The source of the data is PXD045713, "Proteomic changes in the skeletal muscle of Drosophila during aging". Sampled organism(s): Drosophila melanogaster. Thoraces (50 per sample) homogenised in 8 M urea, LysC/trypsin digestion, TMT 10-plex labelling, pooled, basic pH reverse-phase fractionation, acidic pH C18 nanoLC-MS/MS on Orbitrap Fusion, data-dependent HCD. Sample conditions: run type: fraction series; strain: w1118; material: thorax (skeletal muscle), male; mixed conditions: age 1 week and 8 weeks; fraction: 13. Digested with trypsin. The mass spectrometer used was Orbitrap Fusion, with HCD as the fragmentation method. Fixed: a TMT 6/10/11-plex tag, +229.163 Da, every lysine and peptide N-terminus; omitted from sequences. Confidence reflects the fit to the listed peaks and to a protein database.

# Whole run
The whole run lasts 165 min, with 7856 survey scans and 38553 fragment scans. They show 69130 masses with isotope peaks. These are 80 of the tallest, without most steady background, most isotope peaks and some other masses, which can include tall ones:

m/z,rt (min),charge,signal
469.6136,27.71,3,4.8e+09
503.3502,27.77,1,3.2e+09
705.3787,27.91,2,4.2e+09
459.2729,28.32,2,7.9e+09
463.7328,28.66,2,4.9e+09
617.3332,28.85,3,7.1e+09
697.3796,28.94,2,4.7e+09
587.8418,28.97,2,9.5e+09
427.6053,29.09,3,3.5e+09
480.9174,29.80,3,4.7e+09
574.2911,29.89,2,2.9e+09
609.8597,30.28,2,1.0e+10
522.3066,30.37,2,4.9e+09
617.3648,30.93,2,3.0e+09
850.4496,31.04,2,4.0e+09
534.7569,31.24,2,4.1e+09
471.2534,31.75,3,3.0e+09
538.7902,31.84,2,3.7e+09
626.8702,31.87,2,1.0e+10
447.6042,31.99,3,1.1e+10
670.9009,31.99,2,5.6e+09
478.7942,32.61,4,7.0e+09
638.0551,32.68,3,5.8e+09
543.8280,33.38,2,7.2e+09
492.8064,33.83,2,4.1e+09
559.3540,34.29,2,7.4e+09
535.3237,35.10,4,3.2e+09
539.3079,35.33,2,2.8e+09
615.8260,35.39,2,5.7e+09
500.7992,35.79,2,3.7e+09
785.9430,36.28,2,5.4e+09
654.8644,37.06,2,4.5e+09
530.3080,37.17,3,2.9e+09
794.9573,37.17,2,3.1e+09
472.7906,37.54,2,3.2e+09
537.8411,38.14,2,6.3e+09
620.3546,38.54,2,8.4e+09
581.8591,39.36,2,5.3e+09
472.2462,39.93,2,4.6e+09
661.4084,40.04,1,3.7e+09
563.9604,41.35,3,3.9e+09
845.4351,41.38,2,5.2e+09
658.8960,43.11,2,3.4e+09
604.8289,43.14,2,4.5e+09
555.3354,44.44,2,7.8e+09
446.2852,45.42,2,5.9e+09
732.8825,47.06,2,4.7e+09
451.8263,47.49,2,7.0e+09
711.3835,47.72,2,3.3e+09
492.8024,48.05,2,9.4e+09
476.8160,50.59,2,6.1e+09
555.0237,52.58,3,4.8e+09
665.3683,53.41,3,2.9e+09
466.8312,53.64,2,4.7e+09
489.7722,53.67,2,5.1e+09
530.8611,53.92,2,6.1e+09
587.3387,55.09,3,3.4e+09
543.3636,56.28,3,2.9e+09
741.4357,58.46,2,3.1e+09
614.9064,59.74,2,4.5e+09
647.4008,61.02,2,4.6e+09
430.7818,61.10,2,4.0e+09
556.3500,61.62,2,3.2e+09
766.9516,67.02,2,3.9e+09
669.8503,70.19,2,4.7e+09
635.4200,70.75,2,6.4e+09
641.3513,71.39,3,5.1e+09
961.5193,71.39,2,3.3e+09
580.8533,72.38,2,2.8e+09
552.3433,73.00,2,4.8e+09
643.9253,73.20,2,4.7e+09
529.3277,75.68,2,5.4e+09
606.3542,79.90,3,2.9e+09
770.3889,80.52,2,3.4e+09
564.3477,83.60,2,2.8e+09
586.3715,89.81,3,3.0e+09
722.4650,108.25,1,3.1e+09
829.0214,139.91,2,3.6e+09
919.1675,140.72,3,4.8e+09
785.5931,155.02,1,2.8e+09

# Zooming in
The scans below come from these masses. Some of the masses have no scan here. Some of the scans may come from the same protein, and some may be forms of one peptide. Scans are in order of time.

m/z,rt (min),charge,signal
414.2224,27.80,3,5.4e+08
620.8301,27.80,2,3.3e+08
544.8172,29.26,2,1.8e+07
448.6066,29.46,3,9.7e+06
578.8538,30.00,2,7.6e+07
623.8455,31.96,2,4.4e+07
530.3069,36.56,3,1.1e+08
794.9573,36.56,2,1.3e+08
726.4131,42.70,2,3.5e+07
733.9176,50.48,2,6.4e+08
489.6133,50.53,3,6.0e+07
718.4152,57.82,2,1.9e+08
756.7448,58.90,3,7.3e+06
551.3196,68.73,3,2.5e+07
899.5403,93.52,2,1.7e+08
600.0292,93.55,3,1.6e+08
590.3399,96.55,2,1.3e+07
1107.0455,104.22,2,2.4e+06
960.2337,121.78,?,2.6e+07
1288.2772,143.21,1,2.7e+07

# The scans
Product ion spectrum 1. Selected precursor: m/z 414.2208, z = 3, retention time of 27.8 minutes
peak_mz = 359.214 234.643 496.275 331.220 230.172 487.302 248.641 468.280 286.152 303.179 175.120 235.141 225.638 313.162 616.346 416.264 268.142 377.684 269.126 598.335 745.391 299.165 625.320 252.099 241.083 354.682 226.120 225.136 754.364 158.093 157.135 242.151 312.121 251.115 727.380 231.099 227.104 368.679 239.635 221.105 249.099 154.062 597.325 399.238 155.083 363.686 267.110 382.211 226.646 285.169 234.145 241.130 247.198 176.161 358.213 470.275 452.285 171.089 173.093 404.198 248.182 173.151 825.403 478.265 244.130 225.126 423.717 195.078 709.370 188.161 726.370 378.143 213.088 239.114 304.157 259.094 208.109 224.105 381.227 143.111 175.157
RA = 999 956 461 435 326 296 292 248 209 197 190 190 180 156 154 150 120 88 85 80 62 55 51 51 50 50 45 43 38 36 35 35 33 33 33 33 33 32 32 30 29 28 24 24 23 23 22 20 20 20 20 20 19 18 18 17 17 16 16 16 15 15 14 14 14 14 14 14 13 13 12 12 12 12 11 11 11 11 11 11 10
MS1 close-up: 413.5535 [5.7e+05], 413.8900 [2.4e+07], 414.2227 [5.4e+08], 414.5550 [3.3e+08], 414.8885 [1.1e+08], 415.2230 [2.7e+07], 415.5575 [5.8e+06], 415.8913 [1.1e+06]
Call: EHEEAIQR
P(correct): 0.99
Other possibilities: none in contention
Ion assignments: b1 359.21, b2 496.28, a1 331.22, whole tag 230.17, y4 487.30, b2^2 248.64, a2 468.28, y2-17 286.15, y2 303.18, y1 175.12, b3^2 313.16, y5 616.35, y3 416.26, b4^2 377.68, y5-18 598.34, y6 745.39, b3 625.32, internal EE-18 241.08, b4 754.36, y1-17 158.09, internal IQ 242.15, y6-18 727.38, internal EE-28 231.10, b4-18^2 368.68, b2-18^2 239.64, internal HE-18 249.10, a3 597.33, y3-17 399.24, internal HE 267.11, y2-18 285.17, y4-17 470.28, b5-18^2 404.20, b5 825.40, b2-18 478.27, a4 726.37, internal HE-28 239.11, b3-18^2 304.16, internal EE 259.09

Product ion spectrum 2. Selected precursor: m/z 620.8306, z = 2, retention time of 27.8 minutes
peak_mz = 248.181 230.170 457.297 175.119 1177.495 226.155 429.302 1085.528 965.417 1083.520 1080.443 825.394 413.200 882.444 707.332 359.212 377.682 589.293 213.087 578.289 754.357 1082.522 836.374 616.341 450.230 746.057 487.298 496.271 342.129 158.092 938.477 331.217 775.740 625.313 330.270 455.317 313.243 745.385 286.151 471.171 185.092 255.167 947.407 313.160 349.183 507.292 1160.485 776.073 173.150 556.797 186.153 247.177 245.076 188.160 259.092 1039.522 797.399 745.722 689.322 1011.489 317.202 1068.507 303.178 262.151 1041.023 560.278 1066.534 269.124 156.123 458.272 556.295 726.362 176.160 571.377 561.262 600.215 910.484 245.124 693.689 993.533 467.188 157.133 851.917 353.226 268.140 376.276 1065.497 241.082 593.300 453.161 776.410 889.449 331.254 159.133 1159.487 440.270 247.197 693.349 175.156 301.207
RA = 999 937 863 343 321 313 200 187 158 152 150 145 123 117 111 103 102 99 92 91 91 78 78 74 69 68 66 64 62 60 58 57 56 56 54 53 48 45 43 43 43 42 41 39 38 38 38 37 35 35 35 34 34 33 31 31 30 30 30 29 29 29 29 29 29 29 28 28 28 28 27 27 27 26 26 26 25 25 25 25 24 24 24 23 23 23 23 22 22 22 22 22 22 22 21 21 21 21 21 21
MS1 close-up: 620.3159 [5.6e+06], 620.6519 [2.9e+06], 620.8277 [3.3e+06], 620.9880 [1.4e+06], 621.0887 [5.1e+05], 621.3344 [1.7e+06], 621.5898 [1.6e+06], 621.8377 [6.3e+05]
The same neutral mass as scan 1, in a different charge state and at about the same time. Recurring here: that scan's b4, b4^2, b5, y1, y2, y4, y5 and y6.
Call: EHEEAIQR
P(correct): 0.99
Other possibilities: none in contention
Ion assignments: whole tag 230.17, y1 175.12, b5 825.39, b5^2 413.20, y7 882.44, b1 359.21, b4^2 377.68, b4 754.36, y5 616.34, y4 487.30, b2 496.27, y1-17 158.09, b6 938.48, a1 331.22, b3 625.31, y6 745.39, y2-17 286.15, a5 797.40, y2 303.18, b7 1066.53, a4 726.36, a6 910.48

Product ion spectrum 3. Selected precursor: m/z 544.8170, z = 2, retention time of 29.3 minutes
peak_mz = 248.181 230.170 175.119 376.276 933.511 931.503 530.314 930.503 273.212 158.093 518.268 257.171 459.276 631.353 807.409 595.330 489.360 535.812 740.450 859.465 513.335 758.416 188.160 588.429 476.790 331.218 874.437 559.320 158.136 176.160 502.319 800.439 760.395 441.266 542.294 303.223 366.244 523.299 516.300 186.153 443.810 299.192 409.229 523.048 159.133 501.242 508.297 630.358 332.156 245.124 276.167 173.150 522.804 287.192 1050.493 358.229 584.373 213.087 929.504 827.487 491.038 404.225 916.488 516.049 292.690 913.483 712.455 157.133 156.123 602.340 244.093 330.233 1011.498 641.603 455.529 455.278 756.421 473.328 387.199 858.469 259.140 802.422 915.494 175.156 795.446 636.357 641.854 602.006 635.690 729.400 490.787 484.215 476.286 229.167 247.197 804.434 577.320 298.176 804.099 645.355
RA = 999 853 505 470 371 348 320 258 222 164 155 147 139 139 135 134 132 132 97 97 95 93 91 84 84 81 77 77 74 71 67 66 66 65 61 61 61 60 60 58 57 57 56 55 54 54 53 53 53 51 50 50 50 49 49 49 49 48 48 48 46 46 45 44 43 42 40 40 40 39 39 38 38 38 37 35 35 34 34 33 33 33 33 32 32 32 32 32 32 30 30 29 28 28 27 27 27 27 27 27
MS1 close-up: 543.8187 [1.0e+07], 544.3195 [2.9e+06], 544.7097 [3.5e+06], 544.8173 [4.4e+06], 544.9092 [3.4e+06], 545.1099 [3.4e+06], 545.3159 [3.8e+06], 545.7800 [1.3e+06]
Call: TQAPLSSR
P(correct): 0.99
Other possibilities: none in contention
Ion assignments: whole tag 230.17, y1 175.12, b3 530.31, y1-17 158.09, b2 459.28, parent-18^2 535.81, b5 740.45, y7 758.42, b1 331.22, y5 559.32, a3 502.32, b2-18 441.27, y5-17 542.29, a1 303.22, y6 630.36, y3-17 332.16, y2-17 245.12, b6 827.49, a5 712.46, internal PLS 298.18

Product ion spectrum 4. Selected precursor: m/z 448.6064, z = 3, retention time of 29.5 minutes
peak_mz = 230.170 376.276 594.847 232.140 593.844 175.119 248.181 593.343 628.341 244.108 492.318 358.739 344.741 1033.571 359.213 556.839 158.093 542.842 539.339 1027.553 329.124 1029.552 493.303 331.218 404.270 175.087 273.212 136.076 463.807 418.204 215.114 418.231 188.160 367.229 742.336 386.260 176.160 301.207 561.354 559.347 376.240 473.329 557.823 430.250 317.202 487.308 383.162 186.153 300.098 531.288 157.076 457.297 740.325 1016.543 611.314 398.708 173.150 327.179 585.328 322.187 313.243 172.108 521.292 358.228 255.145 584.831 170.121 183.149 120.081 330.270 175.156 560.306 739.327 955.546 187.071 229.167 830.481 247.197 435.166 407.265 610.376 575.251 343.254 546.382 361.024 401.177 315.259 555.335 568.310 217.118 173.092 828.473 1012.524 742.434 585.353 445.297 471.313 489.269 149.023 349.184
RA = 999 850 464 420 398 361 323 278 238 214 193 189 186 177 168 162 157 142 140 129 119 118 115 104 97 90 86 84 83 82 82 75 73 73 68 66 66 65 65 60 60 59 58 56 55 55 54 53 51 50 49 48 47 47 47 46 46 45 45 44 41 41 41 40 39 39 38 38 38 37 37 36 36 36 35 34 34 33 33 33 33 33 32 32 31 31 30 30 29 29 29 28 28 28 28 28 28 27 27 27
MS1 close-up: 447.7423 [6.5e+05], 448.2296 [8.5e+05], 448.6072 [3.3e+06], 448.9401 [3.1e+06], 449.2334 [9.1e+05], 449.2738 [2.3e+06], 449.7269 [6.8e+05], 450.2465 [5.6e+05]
Call: EKPLGEGR
P(correct): 0.99
Other possibilities: none in contention
Ion assignments: whole tag 230.17, y2 232.14, y1 175.12, y6 628.34, b5^2 492.32, b2^2 358.74, b1 359.21, b6^2 556.84, y1-17 158.09, y7^2 493.30, a1 331.22, b4^2 463.81, y4 418.20, y2-17 215.11, y5 531.29, y6-17 611.31, b3^2 407.27, y4-17 401.18, b7^2 585.35

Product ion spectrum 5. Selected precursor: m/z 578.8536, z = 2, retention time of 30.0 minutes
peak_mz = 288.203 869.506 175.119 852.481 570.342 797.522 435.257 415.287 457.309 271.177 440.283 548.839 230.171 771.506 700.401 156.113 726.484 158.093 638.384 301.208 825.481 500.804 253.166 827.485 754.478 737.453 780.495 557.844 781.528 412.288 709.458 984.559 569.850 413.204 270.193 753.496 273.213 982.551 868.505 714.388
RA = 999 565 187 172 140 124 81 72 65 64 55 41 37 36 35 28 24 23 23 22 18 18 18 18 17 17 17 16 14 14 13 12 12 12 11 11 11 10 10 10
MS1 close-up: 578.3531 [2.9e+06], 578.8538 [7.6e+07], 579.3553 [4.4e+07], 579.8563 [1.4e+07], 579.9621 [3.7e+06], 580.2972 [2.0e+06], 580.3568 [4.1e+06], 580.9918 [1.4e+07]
Call: ARPTVDIR
P(correct): 0.98
Other possibilities: none in contention
Ion assignments: y2 288.20, b6 869.51, y1 175.12, b6-17 852.48, parent-17^2 570.34, b6^2 435.26, b2 457.31, y2-17 271.18, b2-17 440.28, whole tag 230.17, y6 700.40, a5 726.48, y1-17 158.09, b4-17 638.38, b1 301.21, b5 754.48, b5-17 737.45, parent-18^2 569.85, internal PTVD 413.20, y2-18 270.19, a1 273.21

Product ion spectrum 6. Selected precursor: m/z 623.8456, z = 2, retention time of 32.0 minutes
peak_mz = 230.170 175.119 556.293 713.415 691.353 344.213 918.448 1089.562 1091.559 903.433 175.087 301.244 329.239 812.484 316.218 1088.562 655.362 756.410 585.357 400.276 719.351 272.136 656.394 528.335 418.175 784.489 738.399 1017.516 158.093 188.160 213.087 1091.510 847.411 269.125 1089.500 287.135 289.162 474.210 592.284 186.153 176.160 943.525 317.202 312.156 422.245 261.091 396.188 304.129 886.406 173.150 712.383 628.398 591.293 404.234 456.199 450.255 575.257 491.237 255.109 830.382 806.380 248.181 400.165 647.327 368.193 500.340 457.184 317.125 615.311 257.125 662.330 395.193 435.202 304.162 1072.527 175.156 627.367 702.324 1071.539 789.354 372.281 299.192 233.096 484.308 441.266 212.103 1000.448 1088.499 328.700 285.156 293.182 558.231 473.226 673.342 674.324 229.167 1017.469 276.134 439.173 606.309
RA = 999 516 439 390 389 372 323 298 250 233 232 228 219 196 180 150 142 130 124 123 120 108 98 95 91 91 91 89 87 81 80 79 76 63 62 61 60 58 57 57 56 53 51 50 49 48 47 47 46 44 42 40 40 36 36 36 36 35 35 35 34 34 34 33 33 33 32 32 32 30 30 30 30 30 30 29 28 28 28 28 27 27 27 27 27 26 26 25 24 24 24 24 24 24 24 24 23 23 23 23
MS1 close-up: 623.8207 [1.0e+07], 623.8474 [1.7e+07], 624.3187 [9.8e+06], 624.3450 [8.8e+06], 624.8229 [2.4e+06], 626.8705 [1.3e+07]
Call: VAQGAGVMER
P(correct): 0.99
Other possibilities: none in contention
Ion assignments: whole tag 230.17, y1 175.12, b6 713.42, y9 918.45, a1 301.24, b1 329.24, b7 812.48, b4 585.36, b2 400.28, y7 719.35, b5 656.39, b3 528.34, y3-17 418.18, a7 784.49, y1-17 158.09, y8 847.41, y2-17 287.14, b8 943.53, a5 628.40, y5 591.29, y8-17 830.38, a3 500.34, internal AQG 257.13, y6 662.33, y3 435.20, y2 304.16, y7-17 702.32, a2 372.28, internal GAGV 285.16

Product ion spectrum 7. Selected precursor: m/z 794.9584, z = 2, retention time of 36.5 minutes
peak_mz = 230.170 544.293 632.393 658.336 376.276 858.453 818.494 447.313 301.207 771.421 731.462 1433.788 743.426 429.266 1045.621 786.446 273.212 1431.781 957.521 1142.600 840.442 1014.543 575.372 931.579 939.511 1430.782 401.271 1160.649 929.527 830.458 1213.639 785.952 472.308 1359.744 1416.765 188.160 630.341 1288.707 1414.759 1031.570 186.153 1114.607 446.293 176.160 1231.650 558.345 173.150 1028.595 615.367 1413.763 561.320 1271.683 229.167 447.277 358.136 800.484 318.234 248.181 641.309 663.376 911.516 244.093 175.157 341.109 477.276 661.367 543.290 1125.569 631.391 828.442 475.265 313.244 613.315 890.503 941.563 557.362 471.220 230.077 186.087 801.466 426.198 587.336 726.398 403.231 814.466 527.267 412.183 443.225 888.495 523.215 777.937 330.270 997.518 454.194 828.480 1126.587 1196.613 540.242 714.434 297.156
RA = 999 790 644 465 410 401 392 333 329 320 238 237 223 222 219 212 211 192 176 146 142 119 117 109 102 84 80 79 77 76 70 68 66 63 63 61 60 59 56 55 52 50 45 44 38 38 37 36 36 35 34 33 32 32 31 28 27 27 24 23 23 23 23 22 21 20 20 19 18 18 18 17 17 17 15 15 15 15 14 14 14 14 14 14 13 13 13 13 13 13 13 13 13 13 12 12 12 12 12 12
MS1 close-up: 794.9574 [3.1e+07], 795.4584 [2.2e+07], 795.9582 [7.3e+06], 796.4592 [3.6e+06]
Call: AQDNLSVGQAK
P(correct): 0.99
Other possibilities: none in contention
Ion assignments: whole tag 230.17, b3 544.29, y4 632.39, b4 658.34, y1 376.28, b6 858.45, y6 818.49, y2 447.31, b1 301.21, b5 771.42, y5 731.46, a5 743.43, b2 429.27, y8 1045.62, parent-17^2 786.45, a1 273.21, b7 957.52, b9 1142.60, b6-18 840.44, b8 1014.54, y3 575.37, y7 931.58, b7-18 939.51, a2 401.27, y9 1160.65, a7 929.53, a6 830.46, b10 1213.64, parent-18^2 785.95, a4 630.34, y10 1288.71, a9 1114.61, y3-17 558.35, y8-17 1028.60, y4-17 615.37, y10-17 1271.68, internal QDN 358.14, y6-18 800.48, b4-17 641.31, internal QD 244.09, b9-17 1125.57, y3-18 557.36, internal QDNL 471.22, internal DN 230.08, internal GQ 186.09, y6-17 801.47, b3-17 527.27, b8-17 997.52, b10-17 1196.61, y5-17 714.43

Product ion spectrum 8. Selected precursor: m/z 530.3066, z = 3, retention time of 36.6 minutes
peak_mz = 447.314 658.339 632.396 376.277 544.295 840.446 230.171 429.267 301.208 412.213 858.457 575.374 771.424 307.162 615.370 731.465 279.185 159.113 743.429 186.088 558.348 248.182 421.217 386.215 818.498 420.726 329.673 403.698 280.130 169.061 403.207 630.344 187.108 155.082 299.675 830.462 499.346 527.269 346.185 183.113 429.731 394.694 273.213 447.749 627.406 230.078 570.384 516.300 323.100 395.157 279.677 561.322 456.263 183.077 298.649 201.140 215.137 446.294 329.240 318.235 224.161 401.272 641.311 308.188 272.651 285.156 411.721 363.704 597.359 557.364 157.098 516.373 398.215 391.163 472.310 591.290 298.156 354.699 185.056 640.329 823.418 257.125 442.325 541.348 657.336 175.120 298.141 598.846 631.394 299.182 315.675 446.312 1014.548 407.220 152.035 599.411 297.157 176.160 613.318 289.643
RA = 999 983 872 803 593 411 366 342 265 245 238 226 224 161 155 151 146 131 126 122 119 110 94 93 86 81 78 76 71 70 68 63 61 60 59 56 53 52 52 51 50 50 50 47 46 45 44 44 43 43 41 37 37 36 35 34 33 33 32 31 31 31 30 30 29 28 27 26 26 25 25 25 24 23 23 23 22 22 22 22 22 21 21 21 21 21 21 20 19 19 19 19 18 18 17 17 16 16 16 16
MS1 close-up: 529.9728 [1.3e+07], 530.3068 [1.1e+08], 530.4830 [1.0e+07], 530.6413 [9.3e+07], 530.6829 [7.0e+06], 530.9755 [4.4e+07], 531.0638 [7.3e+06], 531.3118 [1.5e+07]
Same neutral mass as scan 7, in a different charge state and at about the same time. The peaks in common include that scan's b6, b8, y1, y2, y3, y4, y5 and y6.
Call: AQDNLSVGQAK
P(correct): 0.99
Other possibilities: none in contention
Ion assignments: y2 447.31, b4 658.34, y4 632.40, y1 376.28, b3 544.30, b6-18 840.45, whole tag 230.17, b2 429.27, b1 301.21, b6 858.46, y3 575.37, b5 771.42, y4-17 615.37, y5 731.47, internal SV-28 159.11, a5 743.43, internal GQ 186.09, y3-17 558.35, y6 818.50, a4 630.34, internal SV 187.11, a6 830.46, b3-17 527.27, a1 273.21, internal DN 230.08, a3 516.30, y3-17^2 279.68, y2^2 224.16, a2 401.27, b4-17 641.31, y4-17^2 308.19, internal VGQ 285.16, y3-18 557.36, internal VG 157.10, b4-18 640.33, internal GQA 257.13, b8 1014.55

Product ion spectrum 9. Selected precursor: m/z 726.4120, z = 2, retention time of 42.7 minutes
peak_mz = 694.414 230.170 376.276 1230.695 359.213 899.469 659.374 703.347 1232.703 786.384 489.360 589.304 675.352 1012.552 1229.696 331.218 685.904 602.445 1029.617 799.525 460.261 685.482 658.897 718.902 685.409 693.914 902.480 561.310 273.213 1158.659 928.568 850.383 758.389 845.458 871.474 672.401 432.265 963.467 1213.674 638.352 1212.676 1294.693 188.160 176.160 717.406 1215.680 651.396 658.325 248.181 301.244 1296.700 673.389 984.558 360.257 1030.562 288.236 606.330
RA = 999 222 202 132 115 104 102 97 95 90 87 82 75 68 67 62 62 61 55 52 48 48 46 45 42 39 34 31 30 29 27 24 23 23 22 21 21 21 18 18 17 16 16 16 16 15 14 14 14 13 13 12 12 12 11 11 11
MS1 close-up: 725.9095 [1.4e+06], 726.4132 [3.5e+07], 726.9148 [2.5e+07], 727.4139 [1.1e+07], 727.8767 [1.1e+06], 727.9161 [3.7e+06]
Call: ETENM[+15.9949]LIK
P(correct): 0.99
Other possibilities: none in contention
Ion assignments: parent-64^2 694.41, whole tag 230.17, y1 376.28, b1 359.21, b6-64 899.47, b4 703.35, b5-64 786.38, y2 489.36, b3 589.30, a4 675.35, b7-64 1012.55, a1 331.22, y3 602.45, y7-64 1029.62, y5-64 799.53, b2 460.26, y4-64 685.48, a3 561.31, y6-64 928.57, b5 850.38, y5^2 432.27, b6 963.47, parent-18^2 717.41

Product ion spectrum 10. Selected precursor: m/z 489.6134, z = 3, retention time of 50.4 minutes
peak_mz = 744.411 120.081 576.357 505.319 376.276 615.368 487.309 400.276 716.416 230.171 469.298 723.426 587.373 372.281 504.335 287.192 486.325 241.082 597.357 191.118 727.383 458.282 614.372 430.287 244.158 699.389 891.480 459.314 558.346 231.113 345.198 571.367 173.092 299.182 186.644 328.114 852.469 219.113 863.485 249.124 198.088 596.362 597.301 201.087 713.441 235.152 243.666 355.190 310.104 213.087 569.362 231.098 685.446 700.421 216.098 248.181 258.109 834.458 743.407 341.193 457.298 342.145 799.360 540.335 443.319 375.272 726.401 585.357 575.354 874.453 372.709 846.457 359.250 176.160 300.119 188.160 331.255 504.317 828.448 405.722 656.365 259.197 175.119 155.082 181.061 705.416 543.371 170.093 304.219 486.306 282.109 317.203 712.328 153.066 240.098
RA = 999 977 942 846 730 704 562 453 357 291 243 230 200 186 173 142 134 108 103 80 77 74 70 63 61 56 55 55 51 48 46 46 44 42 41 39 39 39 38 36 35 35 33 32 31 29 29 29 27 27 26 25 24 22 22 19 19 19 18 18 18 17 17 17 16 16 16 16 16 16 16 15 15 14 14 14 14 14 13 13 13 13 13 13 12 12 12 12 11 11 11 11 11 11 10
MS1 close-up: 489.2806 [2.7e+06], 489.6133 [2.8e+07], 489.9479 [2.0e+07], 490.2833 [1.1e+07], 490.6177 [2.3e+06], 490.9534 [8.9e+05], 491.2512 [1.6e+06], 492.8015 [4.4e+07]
Call: GISQEFAEK
P(correct): 0.99
Other possibilities: none in contention
Ion assignments: b5 744.41, imm(F) 120.08, y3 576.36, y2 505.32, y1 376.28, b4 615.37, b3 487.31, b2 400.28, a5 716.42, whole tag 230.17, b3-18 469.30, y4 723.43, a4 587.37, a2 372.28, b1 287.19, b4-18 597.36, internal FA-28 191.12, b5-17 727.38, y2-18^2 244.16, b6 891.48, a3 459.31, y3-18 558.35, internal AE-28 173.09, y5 852.47, internal FA 219.11, a6 863.49, internal SQ-18 198.09, internal AE 201.09, internal SQ 216.10, internal QE 258.11, y5-18 834.46, b5-18 726.40, b6-17 874.45, y1-17 359.25, a1 259.20, y4-18 705.42, internal QE-18 240.10

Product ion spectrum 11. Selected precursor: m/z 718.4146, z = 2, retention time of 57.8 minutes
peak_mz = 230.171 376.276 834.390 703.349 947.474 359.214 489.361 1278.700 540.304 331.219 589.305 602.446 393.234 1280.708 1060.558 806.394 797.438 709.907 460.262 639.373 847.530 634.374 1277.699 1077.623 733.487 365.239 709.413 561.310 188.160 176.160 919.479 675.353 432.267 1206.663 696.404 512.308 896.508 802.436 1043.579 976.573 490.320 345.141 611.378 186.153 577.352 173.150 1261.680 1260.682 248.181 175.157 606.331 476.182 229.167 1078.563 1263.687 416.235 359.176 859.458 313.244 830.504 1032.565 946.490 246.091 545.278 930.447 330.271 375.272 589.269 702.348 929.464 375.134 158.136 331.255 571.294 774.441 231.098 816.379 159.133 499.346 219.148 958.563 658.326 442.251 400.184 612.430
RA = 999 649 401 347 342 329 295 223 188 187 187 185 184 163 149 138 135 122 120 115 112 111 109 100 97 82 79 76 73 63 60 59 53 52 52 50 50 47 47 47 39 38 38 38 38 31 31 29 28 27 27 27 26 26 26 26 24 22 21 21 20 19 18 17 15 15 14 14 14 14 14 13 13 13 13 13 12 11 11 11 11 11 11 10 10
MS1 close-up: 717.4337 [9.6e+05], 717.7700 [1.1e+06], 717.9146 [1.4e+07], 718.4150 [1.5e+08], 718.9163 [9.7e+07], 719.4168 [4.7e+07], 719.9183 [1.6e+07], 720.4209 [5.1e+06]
Against scan 9, this peptide measures about 15.99 Da lighter. Shared peaks include that scan's b1, b2, b3, b4, y1, y2 and y3. Moved by the same mass: that scan's b5 to 834.39, b6 to 947.47.
Call: ETENMLIK
P(correct): 0.99
Other possibilities: none in contention
Ion assignments: whole tag 230.17, y1 376.28, b5 834.39, b4 703.35, b6 947.47, b1 359.21, y2 489.36, a1 331.22, b3 589.31, y3 602.45, b7 1060.56, a5 806.39, parent-17^2 709.91, b2 460.26, y5 847.53, y7 1077.62, y4 733.49, parent-18^2 709.41, a3 561.31, a6 919.48, a4 675.35, a2 432.27, y6 976.57, internal TEN 345.14, internal TENM 476.18, internal NML 359.18, y5-17 830.50, a7 1032.57, internal NM 246.09, b6-17 930.45, b6-18 929.46, internal ENM 375.13, b3-18 571.29, internal TE 231.10, b5-18 816.38, y6-18 958.56, b2-18 442.25
Further peaks fit a co-eluting peptide: YFVYGSNK (2+), giving y2 490.32, b2 540.30, y3 577.35, y4 634.37, b3 639.37, y5 797.44, b4 802.44, b5 859.46, y6 896.51, b6 946.49, y7 1043.58

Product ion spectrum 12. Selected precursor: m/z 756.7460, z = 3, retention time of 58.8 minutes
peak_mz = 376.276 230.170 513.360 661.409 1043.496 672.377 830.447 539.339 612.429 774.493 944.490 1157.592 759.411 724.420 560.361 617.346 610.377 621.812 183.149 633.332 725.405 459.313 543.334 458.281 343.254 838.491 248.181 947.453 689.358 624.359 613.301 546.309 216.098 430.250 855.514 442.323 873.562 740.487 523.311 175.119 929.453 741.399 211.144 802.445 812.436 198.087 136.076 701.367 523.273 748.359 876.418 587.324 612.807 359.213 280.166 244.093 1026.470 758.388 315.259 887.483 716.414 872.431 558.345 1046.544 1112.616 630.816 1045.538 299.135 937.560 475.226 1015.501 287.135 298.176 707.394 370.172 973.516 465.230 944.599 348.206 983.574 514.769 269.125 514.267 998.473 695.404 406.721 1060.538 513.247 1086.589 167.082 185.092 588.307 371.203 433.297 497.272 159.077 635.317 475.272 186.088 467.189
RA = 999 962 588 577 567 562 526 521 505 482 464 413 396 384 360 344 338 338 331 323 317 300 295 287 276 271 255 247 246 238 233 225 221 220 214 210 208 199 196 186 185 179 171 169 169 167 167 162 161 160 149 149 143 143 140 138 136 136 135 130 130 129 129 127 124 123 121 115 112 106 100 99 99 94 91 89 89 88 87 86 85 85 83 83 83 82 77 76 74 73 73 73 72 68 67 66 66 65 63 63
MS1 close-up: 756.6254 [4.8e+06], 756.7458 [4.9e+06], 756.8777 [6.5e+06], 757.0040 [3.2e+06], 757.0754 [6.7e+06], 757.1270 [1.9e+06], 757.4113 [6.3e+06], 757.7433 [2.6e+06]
Call: EALESANTNTAVLTTM[+15.9949]K
P(correct): 0.99
Other possibilities: none in contention
Ion assignments: y1 376.28, whole tag 230.17, y4-64 661.41, b4 672.38, b6 830.45, y5-64 774.49, b7 944.49, b5 759.41, y3-64 560.36, y4 725.41, y2-64 459.31, b3 543.33, y5 838.49, y3 624.36, b2 430.25, y6-64 873.56, y2 523.31, b5-18 741.40, b6-18 812.44, b1 359.21, b8 isotope 1046.54, b8 1045.54, y6 937.56, internal ANT 287.14, y4-18 707.39, y7-64 944.60, internal ANT-18 269.13

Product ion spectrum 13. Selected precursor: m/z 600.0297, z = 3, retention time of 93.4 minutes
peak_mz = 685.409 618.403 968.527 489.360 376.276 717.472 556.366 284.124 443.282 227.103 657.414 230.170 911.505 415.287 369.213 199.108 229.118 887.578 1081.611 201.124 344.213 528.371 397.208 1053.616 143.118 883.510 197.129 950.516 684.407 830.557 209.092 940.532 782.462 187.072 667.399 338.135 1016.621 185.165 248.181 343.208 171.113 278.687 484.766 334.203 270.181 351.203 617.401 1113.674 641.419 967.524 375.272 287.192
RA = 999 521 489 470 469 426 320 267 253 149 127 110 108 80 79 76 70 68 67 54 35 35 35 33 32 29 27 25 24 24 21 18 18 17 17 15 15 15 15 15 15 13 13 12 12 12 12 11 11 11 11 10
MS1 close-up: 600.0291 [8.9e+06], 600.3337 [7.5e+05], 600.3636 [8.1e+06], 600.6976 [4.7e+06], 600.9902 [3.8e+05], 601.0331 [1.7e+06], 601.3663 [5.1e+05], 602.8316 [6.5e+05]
Call: GGVLEPEGIVEIK
P(correct): 0.99
Other possibilities: none in contention
Ion assignments: b5 685.41, y3 618.40, b8 968.53, y2 489.36, y1 376.28, y4 717.47, b4 556.37, internal PEG 284.12, b3 443.28, internal EP 227.10, a5 657.41, whole tag 230.17, b7 911.51, a3 415.29, internal EP-28 199.11, internal VE 229.12, y6 887.58, b9 1081.61, internal VE-28 201.12, b2 344.21, a4 528.37, internal PEGI 397.21, a9 1053.62, internal GI-28 143.12, a7 883.51, b8-18 950.52, y5 830.56, internal EP-18 209.09, a8 940.53, b6 782.46, internal EG 187.07, b5-18 667.40, y7 1016.62, internal GI 171.11, internal GVL 270.18, y8 1113.67, b1 287.19

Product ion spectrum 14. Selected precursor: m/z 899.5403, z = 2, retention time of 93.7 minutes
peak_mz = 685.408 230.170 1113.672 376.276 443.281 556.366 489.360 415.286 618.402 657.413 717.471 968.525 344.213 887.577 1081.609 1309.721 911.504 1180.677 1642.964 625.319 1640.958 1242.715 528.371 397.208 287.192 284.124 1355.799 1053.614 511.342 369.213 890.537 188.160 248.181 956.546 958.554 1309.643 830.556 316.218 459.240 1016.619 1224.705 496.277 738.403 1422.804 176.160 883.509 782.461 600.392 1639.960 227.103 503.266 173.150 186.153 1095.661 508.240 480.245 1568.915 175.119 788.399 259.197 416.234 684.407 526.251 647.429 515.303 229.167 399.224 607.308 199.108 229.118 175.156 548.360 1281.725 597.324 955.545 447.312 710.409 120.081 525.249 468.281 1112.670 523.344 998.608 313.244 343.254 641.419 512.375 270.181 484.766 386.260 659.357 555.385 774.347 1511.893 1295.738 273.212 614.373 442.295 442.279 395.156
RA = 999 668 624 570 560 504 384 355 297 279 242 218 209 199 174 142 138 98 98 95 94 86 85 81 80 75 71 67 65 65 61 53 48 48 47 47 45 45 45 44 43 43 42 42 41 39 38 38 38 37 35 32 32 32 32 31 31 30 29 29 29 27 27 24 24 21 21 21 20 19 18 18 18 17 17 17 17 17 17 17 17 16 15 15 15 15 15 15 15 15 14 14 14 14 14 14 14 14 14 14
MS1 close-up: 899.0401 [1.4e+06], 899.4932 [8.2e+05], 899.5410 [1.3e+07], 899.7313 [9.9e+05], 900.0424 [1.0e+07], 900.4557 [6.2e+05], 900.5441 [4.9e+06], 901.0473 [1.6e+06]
Same neutral mass as scan 13, in a different charge state and at about the same time. The peaks in common include that scan's y1, y2, y3, y4, y5, y6, y7 and y8.
Call: GGVLEPEGIVEIK
P(correct): 0.99
Other possibilities: none in contention
Ion assignments: b5 685.41, whole tag 230.17, y8 1113.67, y1 376.28, b3 443.28, b4 556.37, y2 489.36, a3 415.29, y3 618.40, a5 657.41, y4 717.47, b8 968.53, b2 344.21, y6 887.58, b9 1081.61, b11 1309.72, b7 911.50, b10 1180.68, internal PEGIVE 625.32, y9 1242.72, a4 528.37, internal PEGI 397.21, b1 287.19, internal PEG 284.12, y10 1355.80, a9 1053.61, parent-18^2 890.54, y5 830.56, a2 316.22, y7 1016.62, y9-18 1224.71, internal PEGIV 496.28, b12 1422.80, a7 883.51, b6 782.46, y3-18 600.39, internal EP 227.10, y8-18 1095.66, a1 259.20, internal GVLE 399.22, internal EP-28 199.11, internal VE 229.12, a11 1281.73, y7-18 998.61, internal GVL 270.18, y12 1511.89

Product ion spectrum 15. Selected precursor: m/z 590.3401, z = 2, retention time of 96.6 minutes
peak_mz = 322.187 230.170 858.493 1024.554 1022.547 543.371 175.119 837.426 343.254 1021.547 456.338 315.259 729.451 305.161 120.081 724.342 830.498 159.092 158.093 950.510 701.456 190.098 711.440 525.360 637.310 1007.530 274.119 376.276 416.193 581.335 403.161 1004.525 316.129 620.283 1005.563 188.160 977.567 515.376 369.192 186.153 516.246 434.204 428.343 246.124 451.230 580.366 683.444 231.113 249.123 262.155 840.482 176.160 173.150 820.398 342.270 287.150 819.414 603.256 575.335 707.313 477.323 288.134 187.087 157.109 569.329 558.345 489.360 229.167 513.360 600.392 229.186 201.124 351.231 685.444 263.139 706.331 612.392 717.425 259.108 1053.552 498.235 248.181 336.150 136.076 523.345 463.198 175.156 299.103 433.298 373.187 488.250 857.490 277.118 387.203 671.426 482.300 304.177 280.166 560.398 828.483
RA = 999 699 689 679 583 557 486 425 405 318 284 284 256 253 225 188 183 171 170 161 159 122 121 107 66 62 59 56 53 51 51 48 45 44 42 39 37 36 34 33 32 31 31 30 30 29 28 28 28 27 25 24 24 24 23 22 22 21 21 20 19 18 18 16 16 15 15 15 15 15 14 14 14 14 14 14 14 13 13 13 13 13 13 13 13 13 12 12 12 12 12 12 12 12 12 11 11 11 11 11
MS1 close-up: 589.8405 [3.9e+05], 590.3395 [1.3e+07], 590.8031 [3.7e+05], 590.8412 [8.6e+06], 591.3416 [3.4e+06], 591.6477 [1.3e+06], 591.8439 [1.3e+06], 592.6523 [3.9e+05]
Call: ILSWEFR
P(correct): 0.99
Other possibilities: none in contention
Ion assignments: y2 322.19, whole tag 230.17, b5 858.49, b3 543.37, y1 175.12, y6 837.43, b1 343.25, b2 456.34, a1 315.26, b4 729.45, y2-17 305.16, imm(F) 120.08, y5 724.34, a5 830.50, imm(W) 159.09, y1-17 158.09, a4 701.46, b4-18 711.44, b3-18 525.36, y4 637.31, internal SW 274.12, parent-18^2 581.34, internal SWE 403.16, internal WE 316.13, y4-17 620.28, b6 1005.56, a6 977.57, a3 515.38, internal LSW-18 369.19, internal LSWE 516.25, y3-17 434.20, a2 428.34, internal SW-28 246.12, y3 451.23, internal EF-28 249.12, b5-18 840.48, y6-17 820.40, y6-18 819.41, y5-17 707.31, internal WE-28 288.13, y1-18 157.11, internal LS 201.12, y5-18 706.33, internal EF-18 259.11, internal WEF 463.20, internal EF 277.12, internal LSW 387.20, y2-18 304.18

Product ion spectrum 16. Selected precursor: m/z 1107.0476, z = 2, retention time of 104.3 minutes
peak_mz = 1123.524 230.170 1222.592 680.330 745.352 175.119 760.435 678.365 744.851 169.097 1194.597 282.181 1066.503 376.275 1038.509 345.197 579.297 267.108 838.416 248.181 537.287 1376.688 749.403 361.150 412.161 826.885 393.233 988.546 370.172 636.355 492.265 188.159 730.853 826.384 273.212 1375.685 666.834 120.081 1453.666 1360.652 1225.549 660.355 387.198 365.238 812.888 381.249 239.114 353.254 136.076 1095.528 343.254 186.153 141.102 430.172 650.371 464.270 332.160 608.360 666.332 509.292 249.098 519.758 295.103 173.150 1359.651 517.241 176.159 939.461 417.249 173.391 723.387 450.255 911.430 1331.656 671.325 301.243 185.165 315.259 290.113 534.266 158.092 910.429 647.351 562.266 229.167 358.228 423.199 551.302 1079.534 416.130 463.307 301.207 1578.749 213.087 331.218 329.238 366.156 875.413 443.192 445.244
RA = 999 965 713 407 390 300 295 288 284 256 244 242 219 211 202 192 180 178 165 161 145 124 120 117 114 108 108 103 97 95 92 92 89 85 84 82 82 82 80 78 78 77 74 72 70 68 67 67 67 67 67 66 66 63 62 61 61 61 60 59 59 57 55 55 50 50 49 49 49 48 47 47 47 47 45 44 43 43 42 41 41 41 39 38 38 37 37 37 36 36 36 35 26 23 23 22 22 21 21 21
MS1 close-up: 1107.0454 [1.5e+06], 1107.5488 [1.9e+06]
Call: YGSVSDTGNDLDLLFPDR
P(correct): 0.99
Other possibilities: none in contention
Ion assignments: whole tag 230.17, y1 175.12, y6 760.44, b6 838.42, b3 537.29, y12 isotope 1376.69, b1 393.23, y8 988.55, y3-17 370.17, b4 636.36, y12 1375.69, imm(F) 120.08, b12 1453.67, b10 1225.55, y3 387.20, a1 365.24, imm(Y) 136.08, a4 608.36, a3 509.29, y4-17 517.24, b7 939.46, b5 723.39, b2 450.26, y4 534.27, y1-17 158.09, y5 647.35

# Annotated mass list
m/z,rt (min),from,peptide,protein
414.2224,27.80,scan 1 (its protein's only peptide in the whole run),EHEEAIQR,ATP synthase F1 subunit epsilon (Q0E8X8) (rests on one peptide)
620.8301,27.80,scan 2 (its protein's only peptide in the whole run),EHEEAIQR,ATP synthase F1 subunit epsilon (Q0E8X8) (rests on one peptide)
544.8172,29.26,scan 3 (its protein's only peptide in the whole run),TQAPLSSR,Mbs (rests on one peptide)
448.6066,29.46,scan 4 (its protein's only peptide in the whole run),EKPLGEGR,RH01675p (Q8MRA1) (rests on one peptide)
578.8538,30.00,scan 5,ARPTVDIR,Acc
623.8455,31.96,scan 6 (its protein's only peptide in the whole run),VAQGAGVMER,Srp54k (rests on one peptide)
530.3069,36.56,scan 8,AQDNLSVGQAK,Acc
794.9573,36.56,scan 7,AQDNLSVGQAK,Acc
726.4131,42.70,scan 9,ETENM[+15.9949]LIK,shrb
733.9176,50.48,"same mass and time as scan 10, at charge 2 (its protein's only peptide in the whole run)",GISQEFAEK,CG6459 protein (A0APE4) (rests on one peptide)
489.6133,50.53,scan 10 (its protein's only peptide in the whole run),GISQEFAEK,CG6459 protein (A0APE4) (rests on one peptide)
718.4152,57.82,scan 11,ETENMLIK,shrb
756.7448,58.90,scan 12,EALESANTNTAVLTTM[+15.9949]K,shrb
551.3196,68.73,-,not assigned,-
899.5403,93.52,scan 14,GGVLEPEGIVEIK,Acc
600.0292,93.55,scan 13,GGVLEPEGIVEIK,Acc
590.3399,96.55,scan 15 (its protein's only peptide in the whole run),ILSWEFR,RE68566p (Q8SYC4) (rests on one peptide)
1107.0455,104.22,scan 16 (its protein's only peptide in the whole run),YGSVSDTGNDLDLLFPDR,EG:8D8.3 (rests on one peptide)
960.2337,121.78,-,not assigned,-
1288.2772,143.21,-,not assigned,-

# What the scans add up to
- Scans 5, 7, 8, 13 and 14: 3 peptides of Acetyl-CoA carboxylase, isoform A (Acc, A1Z784). These scans cover residues 1750-1757, 2246-2258 and 2368-2378 of its 2482 residues.
- Scans 9, 11 and 12: 2 peptides of Charged multivesicular body protein 4 (shrb, Q8T0Q4). These scans cover residues 27-34 and 90-106 of its 226 residues.